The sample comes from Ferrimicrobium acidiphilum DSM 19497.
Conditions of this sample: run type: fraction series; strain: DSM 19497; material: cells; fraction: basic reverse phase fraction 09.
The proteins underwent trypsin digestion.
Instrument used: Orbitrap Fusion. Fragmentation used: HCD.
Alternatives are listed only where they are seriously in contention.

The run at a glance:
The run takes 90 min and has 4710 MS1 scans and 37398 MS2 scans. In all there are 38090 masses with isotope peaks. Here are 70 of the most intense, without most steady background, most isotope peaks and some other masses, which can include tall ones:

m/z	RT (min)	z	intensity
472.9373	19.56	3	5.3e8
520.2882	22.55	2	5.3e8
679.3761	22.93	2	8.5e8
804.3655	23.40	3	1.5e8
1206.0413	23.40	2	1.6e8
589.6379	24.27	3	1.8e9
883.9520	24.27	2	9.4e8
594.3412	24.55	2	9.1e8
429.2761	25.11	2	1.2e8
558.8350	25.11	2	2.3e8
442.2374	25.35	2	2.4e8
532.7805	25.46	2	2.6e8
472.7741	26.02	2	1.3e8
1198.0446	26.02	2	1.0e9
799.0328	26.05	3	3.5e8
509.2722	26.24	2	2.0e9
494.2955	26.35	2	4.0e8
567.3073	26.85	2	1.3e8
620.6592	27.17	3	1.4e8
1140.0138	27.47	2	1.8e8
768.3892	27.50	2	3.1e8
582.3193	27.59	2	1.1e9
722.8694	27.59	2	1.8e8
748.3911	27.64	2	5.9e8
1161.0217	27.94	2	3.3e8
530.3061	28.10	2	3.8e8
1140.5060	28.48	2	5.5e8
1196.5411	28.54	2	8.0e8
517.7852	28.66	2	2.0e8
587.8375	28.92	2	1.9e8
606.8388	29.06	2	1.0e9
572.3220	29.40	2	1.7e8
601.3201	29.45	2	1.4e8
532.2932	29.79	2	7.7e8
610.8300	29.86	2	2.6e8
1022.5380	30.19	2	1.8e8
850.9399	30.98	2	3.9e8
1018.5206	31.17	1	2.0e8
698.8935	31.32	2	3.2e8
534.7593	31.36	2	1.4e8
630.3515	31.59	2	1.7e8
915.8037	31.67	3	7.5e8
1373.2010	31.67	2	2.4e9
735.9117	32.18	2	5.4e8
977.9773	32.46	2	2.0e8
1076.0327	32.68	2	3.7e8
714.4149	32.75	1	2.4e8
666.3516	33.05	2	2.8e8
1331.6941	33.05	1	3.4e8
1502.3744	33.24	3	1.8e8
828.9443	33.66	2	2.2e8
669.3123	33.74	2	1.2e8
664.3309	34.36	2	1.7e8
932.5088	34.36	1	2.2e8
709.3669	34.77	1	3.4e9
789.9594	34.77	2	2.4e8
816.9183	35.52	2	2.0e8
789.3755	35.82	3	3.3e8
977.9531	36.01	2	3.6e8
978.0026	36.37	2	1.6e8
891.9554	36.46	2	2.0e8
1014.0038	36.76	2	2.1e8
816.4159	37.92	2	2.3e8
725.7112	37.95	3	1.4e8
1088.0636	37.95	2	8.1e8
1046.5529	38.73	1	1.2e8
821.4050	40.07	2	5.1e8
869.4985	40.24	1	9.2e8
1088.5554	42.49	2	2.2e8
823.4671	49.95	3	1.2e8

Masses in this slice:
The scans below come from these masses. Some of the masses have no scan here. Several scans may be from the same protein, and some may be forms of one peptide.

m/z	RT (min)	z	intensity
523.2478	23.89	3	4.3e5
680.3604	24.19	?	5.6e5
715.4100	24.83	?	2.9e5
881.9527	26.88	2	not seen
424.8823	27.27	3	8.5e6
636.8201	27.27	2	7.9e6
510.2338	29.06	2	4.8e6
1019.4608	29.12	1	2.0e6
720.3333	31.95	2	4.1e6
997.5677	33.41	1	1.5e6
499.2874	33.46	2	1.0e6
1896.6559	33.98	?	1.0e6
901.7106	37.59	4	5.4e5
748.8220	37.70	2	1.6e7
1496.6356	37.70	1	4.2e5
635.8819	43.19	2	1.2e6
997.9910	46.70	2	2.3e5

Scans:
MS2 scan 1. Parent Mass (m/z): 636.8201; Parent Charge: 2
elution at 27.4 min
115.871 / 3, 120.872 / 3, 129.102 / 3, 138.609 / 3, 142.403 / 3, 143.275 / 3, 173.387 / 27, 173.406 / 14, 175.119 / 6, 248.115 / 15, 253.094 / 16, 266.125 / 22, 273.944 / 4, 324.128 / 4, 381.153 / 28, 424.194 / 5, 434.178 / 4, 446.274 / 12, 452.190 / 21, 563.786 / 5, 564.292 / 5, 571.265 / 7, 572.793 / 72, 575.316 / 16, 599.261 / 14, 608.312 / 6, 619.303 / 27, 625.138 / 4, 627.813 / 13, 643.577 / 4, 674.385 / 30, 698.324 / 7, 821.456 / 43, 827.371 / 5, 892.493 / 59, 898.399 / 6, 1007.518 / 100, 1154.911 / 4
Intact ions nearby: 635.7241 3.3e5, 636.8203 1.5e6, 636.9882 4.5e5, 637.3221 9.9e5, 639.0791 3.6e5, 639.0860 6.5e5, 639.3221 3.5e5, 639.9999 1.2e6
Peak assignments:
* 175.119 = y1+
* 248.115 = b3-H2O+
* 253.094 = int. HD
* 266.125 = b3+
* 381.153 = b4+
* 424.194 = a5+
* 434.178 = b5-H2O+
* 446.274 = y4+
* 452.190 = b5+
* 563.786 = y10-H2O++
* 564.292 = y10-H2O++ isotope
* 571.265 = a6+
* 572.793 = y10++
* 575.316 = y5+
* 599.261 = b6+
* 608.312 = y11++
* 627.813 = precursor-H2O++
* 674.385 = y6+
* 698.324 = b7+
* 821.456 = y7+
* 827.371 = b8+
* 892.493 = y8+
* 1007.518 = y9+
Candidates:
1. GAHDAFVEALSR	0.99
From: Gamma-aminobutyraldehyde dehydrogenase (prr, A0A0D8FY51)

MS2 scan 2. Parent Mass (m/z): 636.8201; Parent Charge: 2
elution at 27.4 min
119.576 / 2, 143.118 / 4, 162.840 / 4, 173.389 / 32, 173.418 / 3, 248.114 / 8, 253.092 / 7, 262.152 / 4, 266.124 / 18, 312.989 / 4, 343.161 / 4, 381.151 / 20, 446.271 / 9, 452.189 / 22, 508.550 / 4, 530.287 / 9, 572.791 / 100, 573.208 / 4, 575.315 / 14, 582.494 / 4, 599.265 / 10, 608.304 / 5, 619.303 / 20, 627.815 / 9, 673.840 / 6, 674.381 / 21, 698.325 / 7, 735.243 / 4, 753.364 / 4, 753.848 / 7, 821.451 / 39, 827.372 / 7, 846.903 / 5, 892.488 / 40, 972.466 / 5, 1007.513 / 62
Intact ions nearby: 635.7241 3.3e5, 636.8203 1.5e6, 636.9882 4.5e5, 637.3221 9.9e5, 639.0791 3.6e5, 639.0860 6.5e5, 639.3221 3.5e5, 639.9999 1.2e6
The same precursor as scan 1 and at about the same time. Recurring here: that scan's y4+, y5+, y6+, y7+, y8+, y9+, y10++ and y11++.
Peak assignments:
* 248.114 = b3-H2O+
* 253.092 = int. HD
* 262.152 = y2+
* 266.124 = b3+
* 381.151 = b4+
* 446.271 = y4+
* 452.189 = b5+
* 572.791 = y10++
* 575.315 = y5+
* 608.304 = y11++
* 627.815 = precursor-H2O++
* 674.381 = y6+
* 698.325 = b7+
* 821.451 = y7+
* 827.372 = b8+
* 892.488 = y8+
* 1007.513 = y9+
Candidates:
1. GAHDAFVEALSR	0.99
From: Gamma-aminobutyraldehyde dehydrogenase (prr, A0A0D8FY51)

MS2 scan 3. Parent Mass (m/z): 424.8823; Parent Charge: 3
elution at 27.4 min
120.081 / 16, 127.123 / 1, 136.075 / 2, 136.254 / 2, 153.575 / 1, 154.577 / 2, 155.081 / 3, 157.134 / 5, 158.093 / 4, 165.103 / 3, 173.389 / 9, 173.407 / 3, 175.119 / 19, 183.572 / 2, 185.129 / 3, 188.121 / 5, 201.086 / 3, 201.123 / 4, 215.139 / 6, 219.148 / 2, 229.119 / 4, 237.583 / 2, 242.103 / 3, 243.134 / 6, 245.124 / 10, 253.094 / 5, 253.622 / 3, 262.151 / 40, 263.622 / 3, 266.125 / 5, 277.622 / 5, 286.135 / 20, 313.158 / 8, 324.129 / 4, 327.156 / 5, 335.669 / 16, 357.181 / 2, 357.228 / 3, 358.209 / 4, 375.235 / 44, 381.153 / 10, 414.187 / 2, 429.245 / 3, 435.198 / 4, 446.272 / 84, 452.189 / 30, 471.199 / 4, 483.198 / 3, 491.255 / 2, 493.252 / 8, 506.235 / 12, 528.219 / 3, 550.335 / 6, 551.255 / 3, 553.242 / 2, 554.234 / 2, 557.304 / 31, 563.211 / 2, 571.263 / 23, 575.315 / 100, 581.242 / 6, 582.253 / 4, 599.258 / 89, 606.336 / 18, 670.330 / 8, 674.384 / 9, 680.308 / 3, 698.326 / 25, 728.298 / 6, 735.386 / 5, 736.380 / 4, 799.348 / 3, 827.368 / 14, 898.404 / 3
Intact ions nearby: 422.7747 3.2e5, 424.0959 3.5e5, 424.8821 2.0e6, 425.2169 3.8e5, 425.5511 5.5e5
The same neutral mass as scan 1, at another charge and at about the same time. Recurring here: scan 1's b5+, b6+, b7+, b8+, y1+, y4+, y5+ and y6+.
Peak assignments:
* 120.081 = imm. F
* 157.134 = int. AL-CO
* 158.093 = y1-NH3+
* 175.119 = y1+
* 185.129 = int. AL
* 188.121 = y3++
* 201.086 = int. EA
* 201.123 = int. LS
* 229.119 = int. VE
* 245.124 = y2-NH3+
* 253.094 = int. HD
* 262.151 = y2+
* 266.125 = b3+
* 324.129 = int. AHD
* 357.228 = y3-H2O+
* 358.209 = y3-NH3+
* 375.235 = y3+
* 381.153 = b4+
* 414.187 = b8++
* 429.245 = y4-NH3+
* 446.272 = y4+
* 452.189 = b5+
* 471.199 = int. HDAF
* 557.304 = y5-H2O+
* 571.263 = a6+
* 575.315 = y5+
* 581.242 = b6-H2O+
* 599.258 = b6+
* 670.330 = a7+
* 674.384 = y6+
* 698.326 = b7+
* 827.368 = b8+
* 898.404 = b9+
Candidates:
1. GAHDAFVEALSR	0.99
From: Gamma-aminobutyraldehyde dehydrogenase (prr, A0A0D8FY51)

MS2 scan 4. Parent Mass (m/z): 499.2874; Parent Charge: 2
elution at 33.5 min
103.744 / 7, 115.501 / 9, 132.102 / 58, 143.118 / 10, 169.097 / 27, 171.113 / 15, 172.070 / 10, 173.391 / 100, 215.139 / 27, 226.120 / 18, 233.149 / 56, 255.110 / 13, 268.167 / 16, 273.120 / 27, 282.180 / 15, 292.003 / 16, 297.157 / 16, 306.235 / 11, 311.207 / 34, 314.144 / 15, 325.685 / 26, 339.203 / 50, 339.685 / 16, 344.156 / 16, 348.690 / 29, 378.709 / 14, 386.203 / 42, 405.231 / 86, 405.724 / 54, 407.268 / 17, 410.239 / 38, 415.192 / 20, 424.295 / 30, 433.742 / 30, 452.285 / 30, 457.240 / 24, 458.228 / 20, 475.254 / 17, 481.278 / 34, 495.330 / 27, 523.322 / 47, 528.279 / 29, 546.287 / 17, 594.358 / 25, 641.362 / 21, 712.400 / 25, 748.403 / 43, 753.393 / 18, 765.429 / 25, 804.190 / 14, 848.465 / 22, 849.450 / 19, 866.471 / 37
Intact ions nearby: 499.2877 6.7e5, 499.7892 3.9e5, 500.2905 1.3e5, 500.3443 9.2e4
Peak assignments:
* 132.102 = y1+
* 143.118 = a2+
* 169.097 = int. PA
* 171.113 = b2+
* 172.070 = int. GN
* 215.139 = y2-H2O+
* 226.120 = int. GPA
* 233.149 = y2+
* 255.110 = int. GNT-H2O
* 268.167 = b3+
* 273.120 = int. GNT
* 282.180 = int. PAL
* 311.207 = a4+
* 314.144 = int. AAGN
* 339.203 = b4+
* 344.156 = int. AGNT
* 386.203 = y4-H2O+
* 452.285 = b5+
* 457.240 = y5-H2O+
* 458.228 = y5-NH3+
* 475.254 = y5+
* 481.278 = int. PALAAG
* 495.330 = a6+
* 523.322 = b6+
* 528.279 = y6-H2O+
* 546.287 = y6+
* 594.358 = b7+
* 641.362 = y7-H2O+
* 712.400 = y8-H2O+
* 748.403 = b9-NH3+
* 765.429 = b9+
* 848.465 = b10-H2O+
* 849.450 = b10-NH3+
* 866.471 = b10+
Candidates:
1. IGPALAAGNTL	0.99
From: Gamma-aminobutyraldehyde dehydrogenase (prr, A0A0D8FY51)

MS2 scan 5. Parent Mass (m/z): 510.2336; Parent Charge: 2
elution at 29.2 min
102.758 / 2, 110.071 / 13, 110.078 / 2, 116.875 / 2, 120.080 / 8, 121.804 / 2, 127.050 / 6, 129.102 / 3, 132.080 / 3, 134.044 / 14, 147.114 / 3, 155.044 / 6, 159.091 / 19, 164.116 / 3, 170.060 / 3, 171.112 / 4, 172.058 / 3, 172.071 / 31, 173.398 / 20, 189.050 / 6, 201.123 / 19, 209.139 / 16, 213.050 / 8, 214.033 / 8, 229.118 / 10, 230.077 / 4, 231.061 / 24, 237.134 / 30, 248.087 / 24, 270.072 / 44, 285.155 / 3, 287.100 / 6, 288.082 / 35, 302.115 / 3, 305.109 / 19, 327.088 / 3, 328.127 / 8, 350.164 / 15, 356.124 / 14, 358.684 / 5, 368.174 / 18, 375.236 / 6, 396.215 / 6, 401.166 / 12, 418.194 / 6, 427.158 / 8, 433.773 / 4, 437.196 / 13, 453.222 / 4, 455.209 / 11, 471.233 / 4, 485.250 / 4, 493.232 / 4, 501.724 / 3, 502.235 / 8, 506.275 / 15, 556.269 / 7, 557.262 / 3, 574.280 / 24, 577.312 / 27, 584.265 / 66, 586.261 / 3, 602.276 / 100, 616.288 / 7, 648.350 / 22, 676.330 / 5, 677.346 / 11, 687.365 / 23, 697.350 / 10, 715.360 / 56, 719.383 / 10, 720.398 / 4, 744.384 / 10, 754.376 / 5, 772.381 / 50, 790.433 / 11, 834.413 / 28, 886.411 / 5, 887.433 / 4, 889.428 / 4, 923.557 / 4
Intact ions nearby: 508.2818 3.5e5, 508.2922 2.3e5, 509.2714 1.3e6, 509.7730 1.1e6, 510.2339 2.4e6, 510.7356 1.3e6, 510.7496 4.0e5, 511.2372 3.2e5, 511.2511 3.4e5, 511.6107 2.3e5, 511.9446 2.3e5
Peak assignments:
* 110.071 = imm. H
* 120.080 = imm. F
* 134.044 = y1+
* 171.112 = int. IG
* 172.071 = int. GN
* 209.139 = a2+
* 230.077 = y2-H2O+
* 231.061 = y2-NH3+
* 237.134 = b2+
* 248.087 = y2+
* 285.155 = int. IGN
* 287.100 = y3-H2O+
* 288.082 = y3-NH3+
* 305.109 = y3+
* 350.164 = b3-H2O+
* 368.174 = b3+
* 401.166 = y4-NH3+
* 418.194 = y4+
* 437.196 = b4-H2O+
* 455.209 = b4+
* 501.724 = precursor-NH3++
* 574.280 = a5+
* 584.265 = b5-H2O+
* 602.276 = b5+
* 687.365 = a6+
* 697.350 = b6-H2O+
* 715.360 = b6+
* 744.384 = a7+
* 754.376 = b7-H2O+
* 772.381 = b7+
Candidates:
1. HVMSFIGND	0.99
From: Gamma-aminobutyraldehyde dehydrogenase (prr, A0A0D8FY51)

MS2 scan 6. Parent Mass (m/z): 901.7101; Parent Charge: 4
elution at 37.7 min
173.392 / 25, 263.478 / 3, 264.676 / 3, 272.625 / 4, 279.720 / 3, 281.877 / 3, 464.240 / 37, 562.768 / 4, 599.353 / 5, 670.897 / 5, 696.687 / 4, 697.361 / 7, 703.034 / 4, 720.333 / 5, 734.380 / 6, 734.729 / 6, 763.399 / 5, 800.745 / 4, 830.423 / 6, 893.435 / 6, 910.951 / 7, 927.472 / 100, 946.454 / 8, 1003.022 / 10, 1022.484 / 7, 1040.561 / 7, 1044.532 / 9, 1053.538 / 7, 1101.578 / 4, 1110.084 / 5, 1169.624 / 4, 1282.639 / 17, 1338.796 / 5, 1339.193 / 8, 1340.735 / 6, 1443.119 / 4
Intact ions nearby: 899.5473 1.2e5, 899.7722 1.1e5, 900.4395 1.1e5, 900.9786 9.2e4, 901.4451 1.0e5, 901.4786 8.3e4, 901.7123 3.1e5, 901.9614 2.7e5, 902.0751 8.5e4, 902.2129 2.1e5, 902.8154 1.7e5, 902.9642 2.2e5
Peak assignments:
* 464.240 = y8++
* 720.333 = b13++
* 830.423 = y7+
* 893.435 = b8+
* 910.951 = b17++
* 927.472 = y8+
* 1003.022 = b19++
* 1022.484 = b9+
* 1040.561 = y9+
* 1044.532 = b20-H2O++
* 1053.538 = b20++
* 1101.578 = b21-NH3++
* 1110.084 = b21++
* 1282.639 = b24++
* 1339.193 = b25++
Candidates:
1. HADELVEVETTNTGKPVALTLSEEIPPMADQIR	0.90
From: Gamma-aminobutyraldehyde dehydrogenase (prr, A0A0D8FY51)

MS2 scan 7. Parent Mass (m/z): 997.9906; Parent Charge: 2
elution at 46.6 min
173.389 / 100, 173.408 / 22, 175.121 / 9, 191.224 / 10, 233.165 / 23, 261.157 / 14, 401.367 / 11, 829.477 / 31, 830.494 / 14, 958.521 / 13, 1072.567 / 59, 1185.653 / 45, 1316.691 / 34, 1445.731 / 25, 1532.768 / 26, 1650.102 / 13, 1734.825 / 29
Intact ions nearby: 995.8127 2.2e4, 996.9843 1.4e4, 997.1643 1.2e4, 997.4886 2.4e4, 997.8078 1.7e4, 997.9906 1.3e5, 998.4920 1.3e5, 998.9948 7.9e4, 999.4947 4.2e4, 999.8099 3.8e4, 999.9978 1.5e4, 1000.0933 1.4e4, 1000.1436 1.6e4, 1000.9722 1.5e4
Peak assignments:
* 175.121 = y1+
* 233.165 = a2+
* 261.157 = b2+
* 829.477 = y7+
* 958.521 = y8+
* 1072.567 = y9+
* 1185.653 = y10+
* 1316.691 = y11+
* 1445.731 = y12+
* 1532.768 = y13+
* 1734.825 = y15+
Candidates:
1. FLSDSEMLNEGLQ[+0.9840]LIER	0.90
From: Spermatogenesis-associated protein 20-like TRX domain-containing protein (FEAC_24480, A0A0D8FU97)

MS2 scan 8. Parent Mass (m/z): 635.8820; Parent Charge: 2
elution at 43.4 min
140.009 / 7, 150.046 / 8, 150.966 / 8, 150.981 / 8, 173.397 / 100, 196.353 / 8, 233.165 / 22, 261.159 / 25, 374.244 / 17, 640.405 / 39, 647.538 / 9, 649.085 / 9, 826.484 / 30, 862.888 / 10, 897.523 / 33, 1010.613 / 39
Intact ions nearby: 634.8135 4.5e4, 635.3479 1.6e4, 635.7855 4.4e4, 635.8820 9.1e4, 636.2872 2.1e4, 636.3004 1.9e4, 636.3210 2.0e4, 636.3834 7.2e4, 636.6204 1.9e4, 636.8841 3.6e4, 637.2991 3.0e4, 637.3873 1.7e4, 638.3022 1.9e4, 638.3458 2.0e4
Peak assignments:
* 233.165 = a2+
* 261.159 = b2+
* 374.244 = b3+
* 640.405 = y6+
* 826.484 = y7+
* 897.523 = y8+
* 1010.613 = y9+
Candidates:
1. IFLAWPVSLPK	0.90
From: UDP-N-acetylglucosamine--N-acetylmuramyl-(Pentapeptide) pyrophosphoryl-undecaprenol N-acetylglucosamine transferase (murG, A0A0D8FUK8)

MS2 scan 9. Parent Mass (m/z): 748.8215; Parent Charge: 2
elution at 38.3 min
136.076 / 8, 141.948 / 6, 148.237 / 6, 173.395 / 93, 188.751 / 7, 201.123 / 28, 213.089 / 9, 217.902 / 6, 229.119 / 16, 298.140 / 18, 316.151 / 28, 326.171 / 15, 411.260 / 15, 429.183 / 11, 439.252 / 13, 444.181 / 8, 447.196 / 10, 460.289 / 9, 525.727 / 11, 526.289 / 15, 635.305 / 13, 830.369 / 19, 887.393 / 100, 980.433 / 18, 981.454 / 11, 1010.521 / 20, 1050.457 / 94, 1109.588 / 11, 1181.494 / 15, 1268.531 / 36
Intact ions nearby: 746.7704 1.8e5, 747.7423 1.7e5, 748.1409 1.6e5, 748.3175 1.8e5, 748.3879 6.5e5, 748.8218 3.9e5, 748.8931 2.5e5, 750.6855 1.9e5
Peak assignments:
* 136.076 = imm. Y
* 201.123 = a2+
* 229.119 = b2+
* 298.140 = b3-H2O+
* 316.151 = b3+
* 429.183 = b4-H2O+
* 447.196 = b4+
* 525.727 = y8++
* 830.369 = y6+
* 887.393 = y7+
* 1050.457 = y8+
* 1181.494 = y9+
* 1268.531 = y10+
Candidates:
1. DLSMYGFEDYTR	0.90
From: Gamma-aminobutyraldehyde dehydrogenase (prr, A0A0D8FY51)

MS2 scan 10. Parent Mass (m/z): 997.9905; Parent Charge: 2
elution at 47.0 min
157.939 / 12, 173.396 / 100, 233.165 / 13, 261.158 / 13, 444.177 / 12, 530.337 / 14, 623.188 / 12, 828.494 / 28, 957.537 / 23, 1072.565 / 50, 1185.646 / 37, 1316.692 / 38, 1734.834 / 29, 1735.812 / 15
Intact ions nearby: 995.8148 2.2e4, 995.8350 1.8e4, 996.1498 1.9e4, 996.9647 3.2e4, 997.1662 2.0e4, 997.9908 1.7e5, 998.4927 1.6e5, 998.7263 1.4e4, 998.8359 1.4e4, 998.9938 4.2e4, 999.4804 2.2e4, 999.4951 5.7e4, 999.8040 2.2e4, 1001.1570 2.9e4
Same precursor as scan 7 and at about the same time. A modification may sit on another residue here, which would move the fragments between the two sites. Shared peaks include scan 7's b2+, y9+, y10+, y11+ and y15+.
Peak assignments:
* 233.165 = a2+
* 261.158 = b2+
* 530.337 = y4+
* 828.494 = y7+
* 957.537 = y8+
* 1072.565 = y9+
* 1185.646 = y10+
* 1316.692 = y11+
* 1734.834 = y15+
Candidates:
1. FLSDSEMLN[+0.9840]EGLQLIER	0.90
From: Spermatogenesis-associated protein 20-like TRX domain-containing protein (FEAC_24480, A0A0D8FU97)

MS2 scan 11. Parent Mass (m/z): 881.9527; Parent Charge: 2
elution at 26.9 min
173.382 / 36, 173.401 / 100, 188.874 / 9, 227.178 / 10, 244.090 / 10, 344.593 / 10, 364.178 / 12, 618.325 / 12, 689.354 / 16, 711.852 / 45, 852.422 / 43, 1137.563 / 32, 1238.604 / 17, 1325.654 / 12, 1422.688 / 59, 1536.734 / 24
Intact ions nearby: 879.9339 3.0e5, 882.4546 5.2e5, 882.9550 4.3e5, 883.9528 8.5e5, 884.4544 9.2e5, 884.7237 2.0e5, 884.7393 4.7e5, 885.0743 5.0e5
Peak assignments:
* 227.178 = b2+
* 618.325 = y6+
* 689.354 = y7+
* 711.852 = y14++
* 852.422 = y8+
* 1137.563 = y11+
* 1238.604 = y12+
* 1325.654 = y13+
* 1422.688 = y14+
* 1536.734 = y15+
Candidates:
1. IINPSTGEVYATSPASR	0.99
From: Gamma-aminobutyraldehyde dehydrogenase (prr, A0A0D8FY51)

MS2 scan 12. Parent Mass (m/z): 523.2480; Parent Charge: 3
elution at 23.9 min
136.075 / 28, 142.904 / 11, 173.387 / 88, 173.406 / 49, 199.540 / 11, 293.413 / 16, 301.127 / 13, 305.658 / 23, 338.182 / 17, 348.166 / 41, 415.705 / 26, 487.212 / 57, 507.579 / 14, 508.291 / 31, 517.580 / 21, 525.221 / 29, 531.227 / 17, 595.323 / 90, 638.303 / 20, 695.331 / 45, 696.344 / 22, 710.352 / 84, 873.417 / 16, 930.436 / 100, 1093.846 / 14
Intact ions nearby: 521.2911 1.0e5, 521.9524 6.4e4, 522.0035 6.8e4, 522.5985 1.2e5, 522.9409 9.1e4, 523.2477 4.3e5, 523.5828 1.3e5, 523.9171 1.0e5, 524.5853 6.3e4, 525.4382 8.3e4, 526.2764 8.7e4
Peak assignments:
* 136.075 = imm. Y
* 301.127 = b2+
* 338.182 = y2+
* 348.166 = b6++
* 487.212 = b8++
* 508.291 = y4+
* 517.580 = precursor-NH3+++
* 525.221 = b4+
* 595.323 = y5+
* 638.303 = b5+
* 695.331 = b6+
* 710.352 = y6+
* 873.417 = y7+
* 930.436 = y8+
Candidates:
1. HYHSLGYDSGLYR	0.99
From: UDP-N-acetylglucosamine--N-acetylmuramyl-(Pentapeptide) pyrophosphoryl-undecaprenol N-acetylglucosamine transferase (murG, A0A0D8FUK8)

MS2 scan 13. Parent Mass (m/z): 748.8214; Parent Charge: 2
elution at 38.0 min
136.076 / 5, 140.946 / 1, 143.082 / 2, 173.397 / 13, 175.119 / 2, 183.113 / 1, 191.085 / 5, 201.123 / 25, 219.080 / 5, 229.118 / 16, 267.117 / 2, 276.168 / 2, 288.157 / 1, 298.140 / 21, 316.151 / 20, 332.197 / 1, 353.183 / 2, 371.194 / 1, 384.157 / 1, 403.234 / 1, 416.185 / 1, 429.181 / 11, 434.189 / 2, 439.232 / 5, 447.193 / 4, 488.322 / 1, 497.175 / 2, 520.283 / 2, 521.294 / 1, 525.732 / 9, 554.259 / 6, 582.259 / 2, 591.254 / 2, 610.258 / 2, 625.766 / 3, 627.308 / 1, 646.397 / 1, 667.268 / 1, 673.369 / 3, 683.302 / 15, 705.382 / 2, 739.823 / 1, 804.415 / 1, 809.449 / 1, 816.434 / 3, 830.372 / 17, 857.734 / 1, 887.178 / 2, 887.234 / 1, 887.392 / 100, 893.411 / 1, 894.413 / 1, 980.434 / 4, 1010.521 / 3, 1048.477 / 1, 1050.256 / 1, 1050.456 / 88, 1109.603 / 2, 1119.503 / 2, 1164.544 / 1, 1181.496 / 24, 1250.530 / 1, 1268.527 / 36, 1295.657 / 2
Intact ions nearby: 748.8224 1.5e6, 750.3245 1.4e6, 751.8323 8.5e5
The same precursor as scan 9 and at about the same time. Recurring here: scan 9's b3+, b4+, y6+, y7+, y8+, y8++, y9+ and y10+.
Peak assignments:
* 136.076 = imm. Y
* 175.119 = y1+
* 191.085 = int. SM-CO
* 201.123 = a2+
* 219.080 = int. SM
* 229.118 = b2+
* 276.168 = y2+
* 288.157 = a3+
* 298.140 = b3-H2O+
* 316.151 = b3+
* 429.181 = b4-H2O+
* 439.232 = y3+
* 447.193 = b4+
* 525.732 = y8++
* 554.259 = y4+
* 582.259 = a5+
* 591.254 = y9++
* 610.258 = b5+
* 625.766 = y10-H2O++
* 683.302 = y5+
* 739.823 = precursor-H2O++
* 830.372 = y6+
* 887.392 = y7+
* 1050.456 = y8+
* 1181.496 = y9+
* 1250.530 = y10-H2O+
* 1268.527 = y10+
Candidates:
1. DLSMYGFEDYTR	0.99
From: Gamma-aminobutyraldehyde dehydrogenase (prr, A0A0D8FY51)

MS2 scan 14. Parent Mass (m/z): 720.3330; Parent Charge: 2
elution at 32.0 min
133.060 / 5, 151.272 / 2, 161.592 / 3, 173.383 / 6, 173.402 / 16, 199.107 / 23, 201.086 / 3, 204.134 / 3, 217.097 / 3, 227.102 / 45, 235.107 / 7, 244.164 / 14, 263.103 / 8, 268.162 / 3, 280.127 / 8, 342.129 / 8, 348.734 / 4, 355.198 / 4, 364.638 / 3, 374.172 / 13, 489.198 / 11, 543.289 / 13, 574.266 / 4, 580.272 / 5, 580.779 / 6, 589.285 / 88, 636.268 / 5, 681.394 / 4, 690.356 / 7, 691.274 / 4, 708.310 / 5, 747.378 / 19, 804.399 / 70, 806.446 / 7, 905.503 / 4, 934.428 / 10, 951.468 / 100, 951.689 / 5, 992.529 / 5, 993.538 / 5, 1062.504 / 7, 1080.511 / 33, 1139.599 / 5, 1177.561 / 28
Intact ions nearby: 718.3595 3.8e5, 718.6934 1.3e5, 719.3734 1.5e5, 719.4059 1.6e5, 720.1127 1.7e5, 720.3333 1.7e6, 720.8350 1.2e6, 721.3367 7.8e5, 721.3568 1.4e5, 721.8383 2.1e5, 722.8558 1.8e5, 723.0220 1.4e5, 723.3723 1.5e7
Peak assignments:
* 199.107 = int. PE-CO
* 227.102 = int. PE
* 235.107 = a2+
* 244.164 = y2+
* 263.103 = b2+
* 342.129 = int. DPE
* 355.198 = y3-NH3+
* 374.172 = int. PEF
* 489.198 = b4+
* 543.289 = y5+
* 589.285 = y11++
* 636.268 = b5+
* 690.356 = y6+
* 747.378 = y7+
* 804.399 = y8+
* 951.468 = y9+
* 1062.504 = y10-H2O+
* 1080.511 = y10+
* 1177.561 = y11+
Candidates:
1. FDPEFGGFGNQPK	0.99
From: Spermatogenesis-associated protein 20-like TRX domain-containing protein (FEAC_24480, A0A0D8FU97)

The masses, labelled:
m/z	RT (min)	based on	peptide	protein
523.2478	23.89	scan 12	HYHSLGYDSGLYR	murG
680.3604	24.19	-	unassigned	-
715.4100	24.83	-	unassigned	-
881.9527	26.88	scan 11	IINPSTGEVYATSPASR	prr
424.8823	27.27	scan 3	GAHDAFVEALSR	prr
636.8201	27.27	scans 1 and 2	GAHDAFVEALSR	prr
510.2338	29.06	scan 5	HVMSFIGND	prr
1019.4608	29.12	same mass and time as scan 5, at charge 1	HVMSFIGND	prr
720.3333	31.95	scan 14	FDPEFGGFGNQPK	Spermatogenesis-associated protein 20-like TRX domain-containing protein (A0A0D8FU97)
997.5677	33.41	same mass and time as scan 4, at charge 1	IGPALAAGNTL	prr
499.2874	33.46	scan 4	IGPALAAGNTL	prr
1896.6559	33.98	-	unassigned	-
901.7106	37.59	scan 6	HADELVEVETTNTGKPVALTLSEEIPPMADQIR	prr
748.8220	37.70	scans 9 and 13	DLSMYGFEDYTR	prr
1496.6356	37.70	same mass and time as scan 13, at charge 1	DLSMYGFEDYTR	prr
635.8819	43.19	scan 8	IFLAWPVSLPK	murG
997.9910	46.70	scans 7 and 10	FLSDSEMLN[+0.9840]EGLQLIER	Spermatogenesis-associated protein 20-like TRX domain-containing protein (A0A0D8FU97)

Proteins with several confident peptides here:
- Scans 1, 2, 3, 4, 5, 6, 9, 11 and 13: 6 peptides of Gamma-aminobutyraldehyde dehydrogenase (prr, A0A0D8FY51). These scans cover residues 24-40, 80-112, 162-172, 293-304, 455-466 and 469-477 of its 477 residues.
- Scans 7, 10 and 14: 2 peptides of Spermatogenesis-associated protein 20-like TRX domain-containing protein (FEAC_24480, A0A0D8FU97). These scans cover residues 201-213 and 429-445 of its 666 residues.
- Scans 8 and 12: 2 peptides of UDP-N-acetylglucosamine--N-acetylmuramyl-(Pentapeptide) pyrophosphoryl-undecaprenol N-acetylglucosamine transferase (murG, A0A0D8FUK8). These scans cover residues 140-150 and 245-257 of its 363 residues.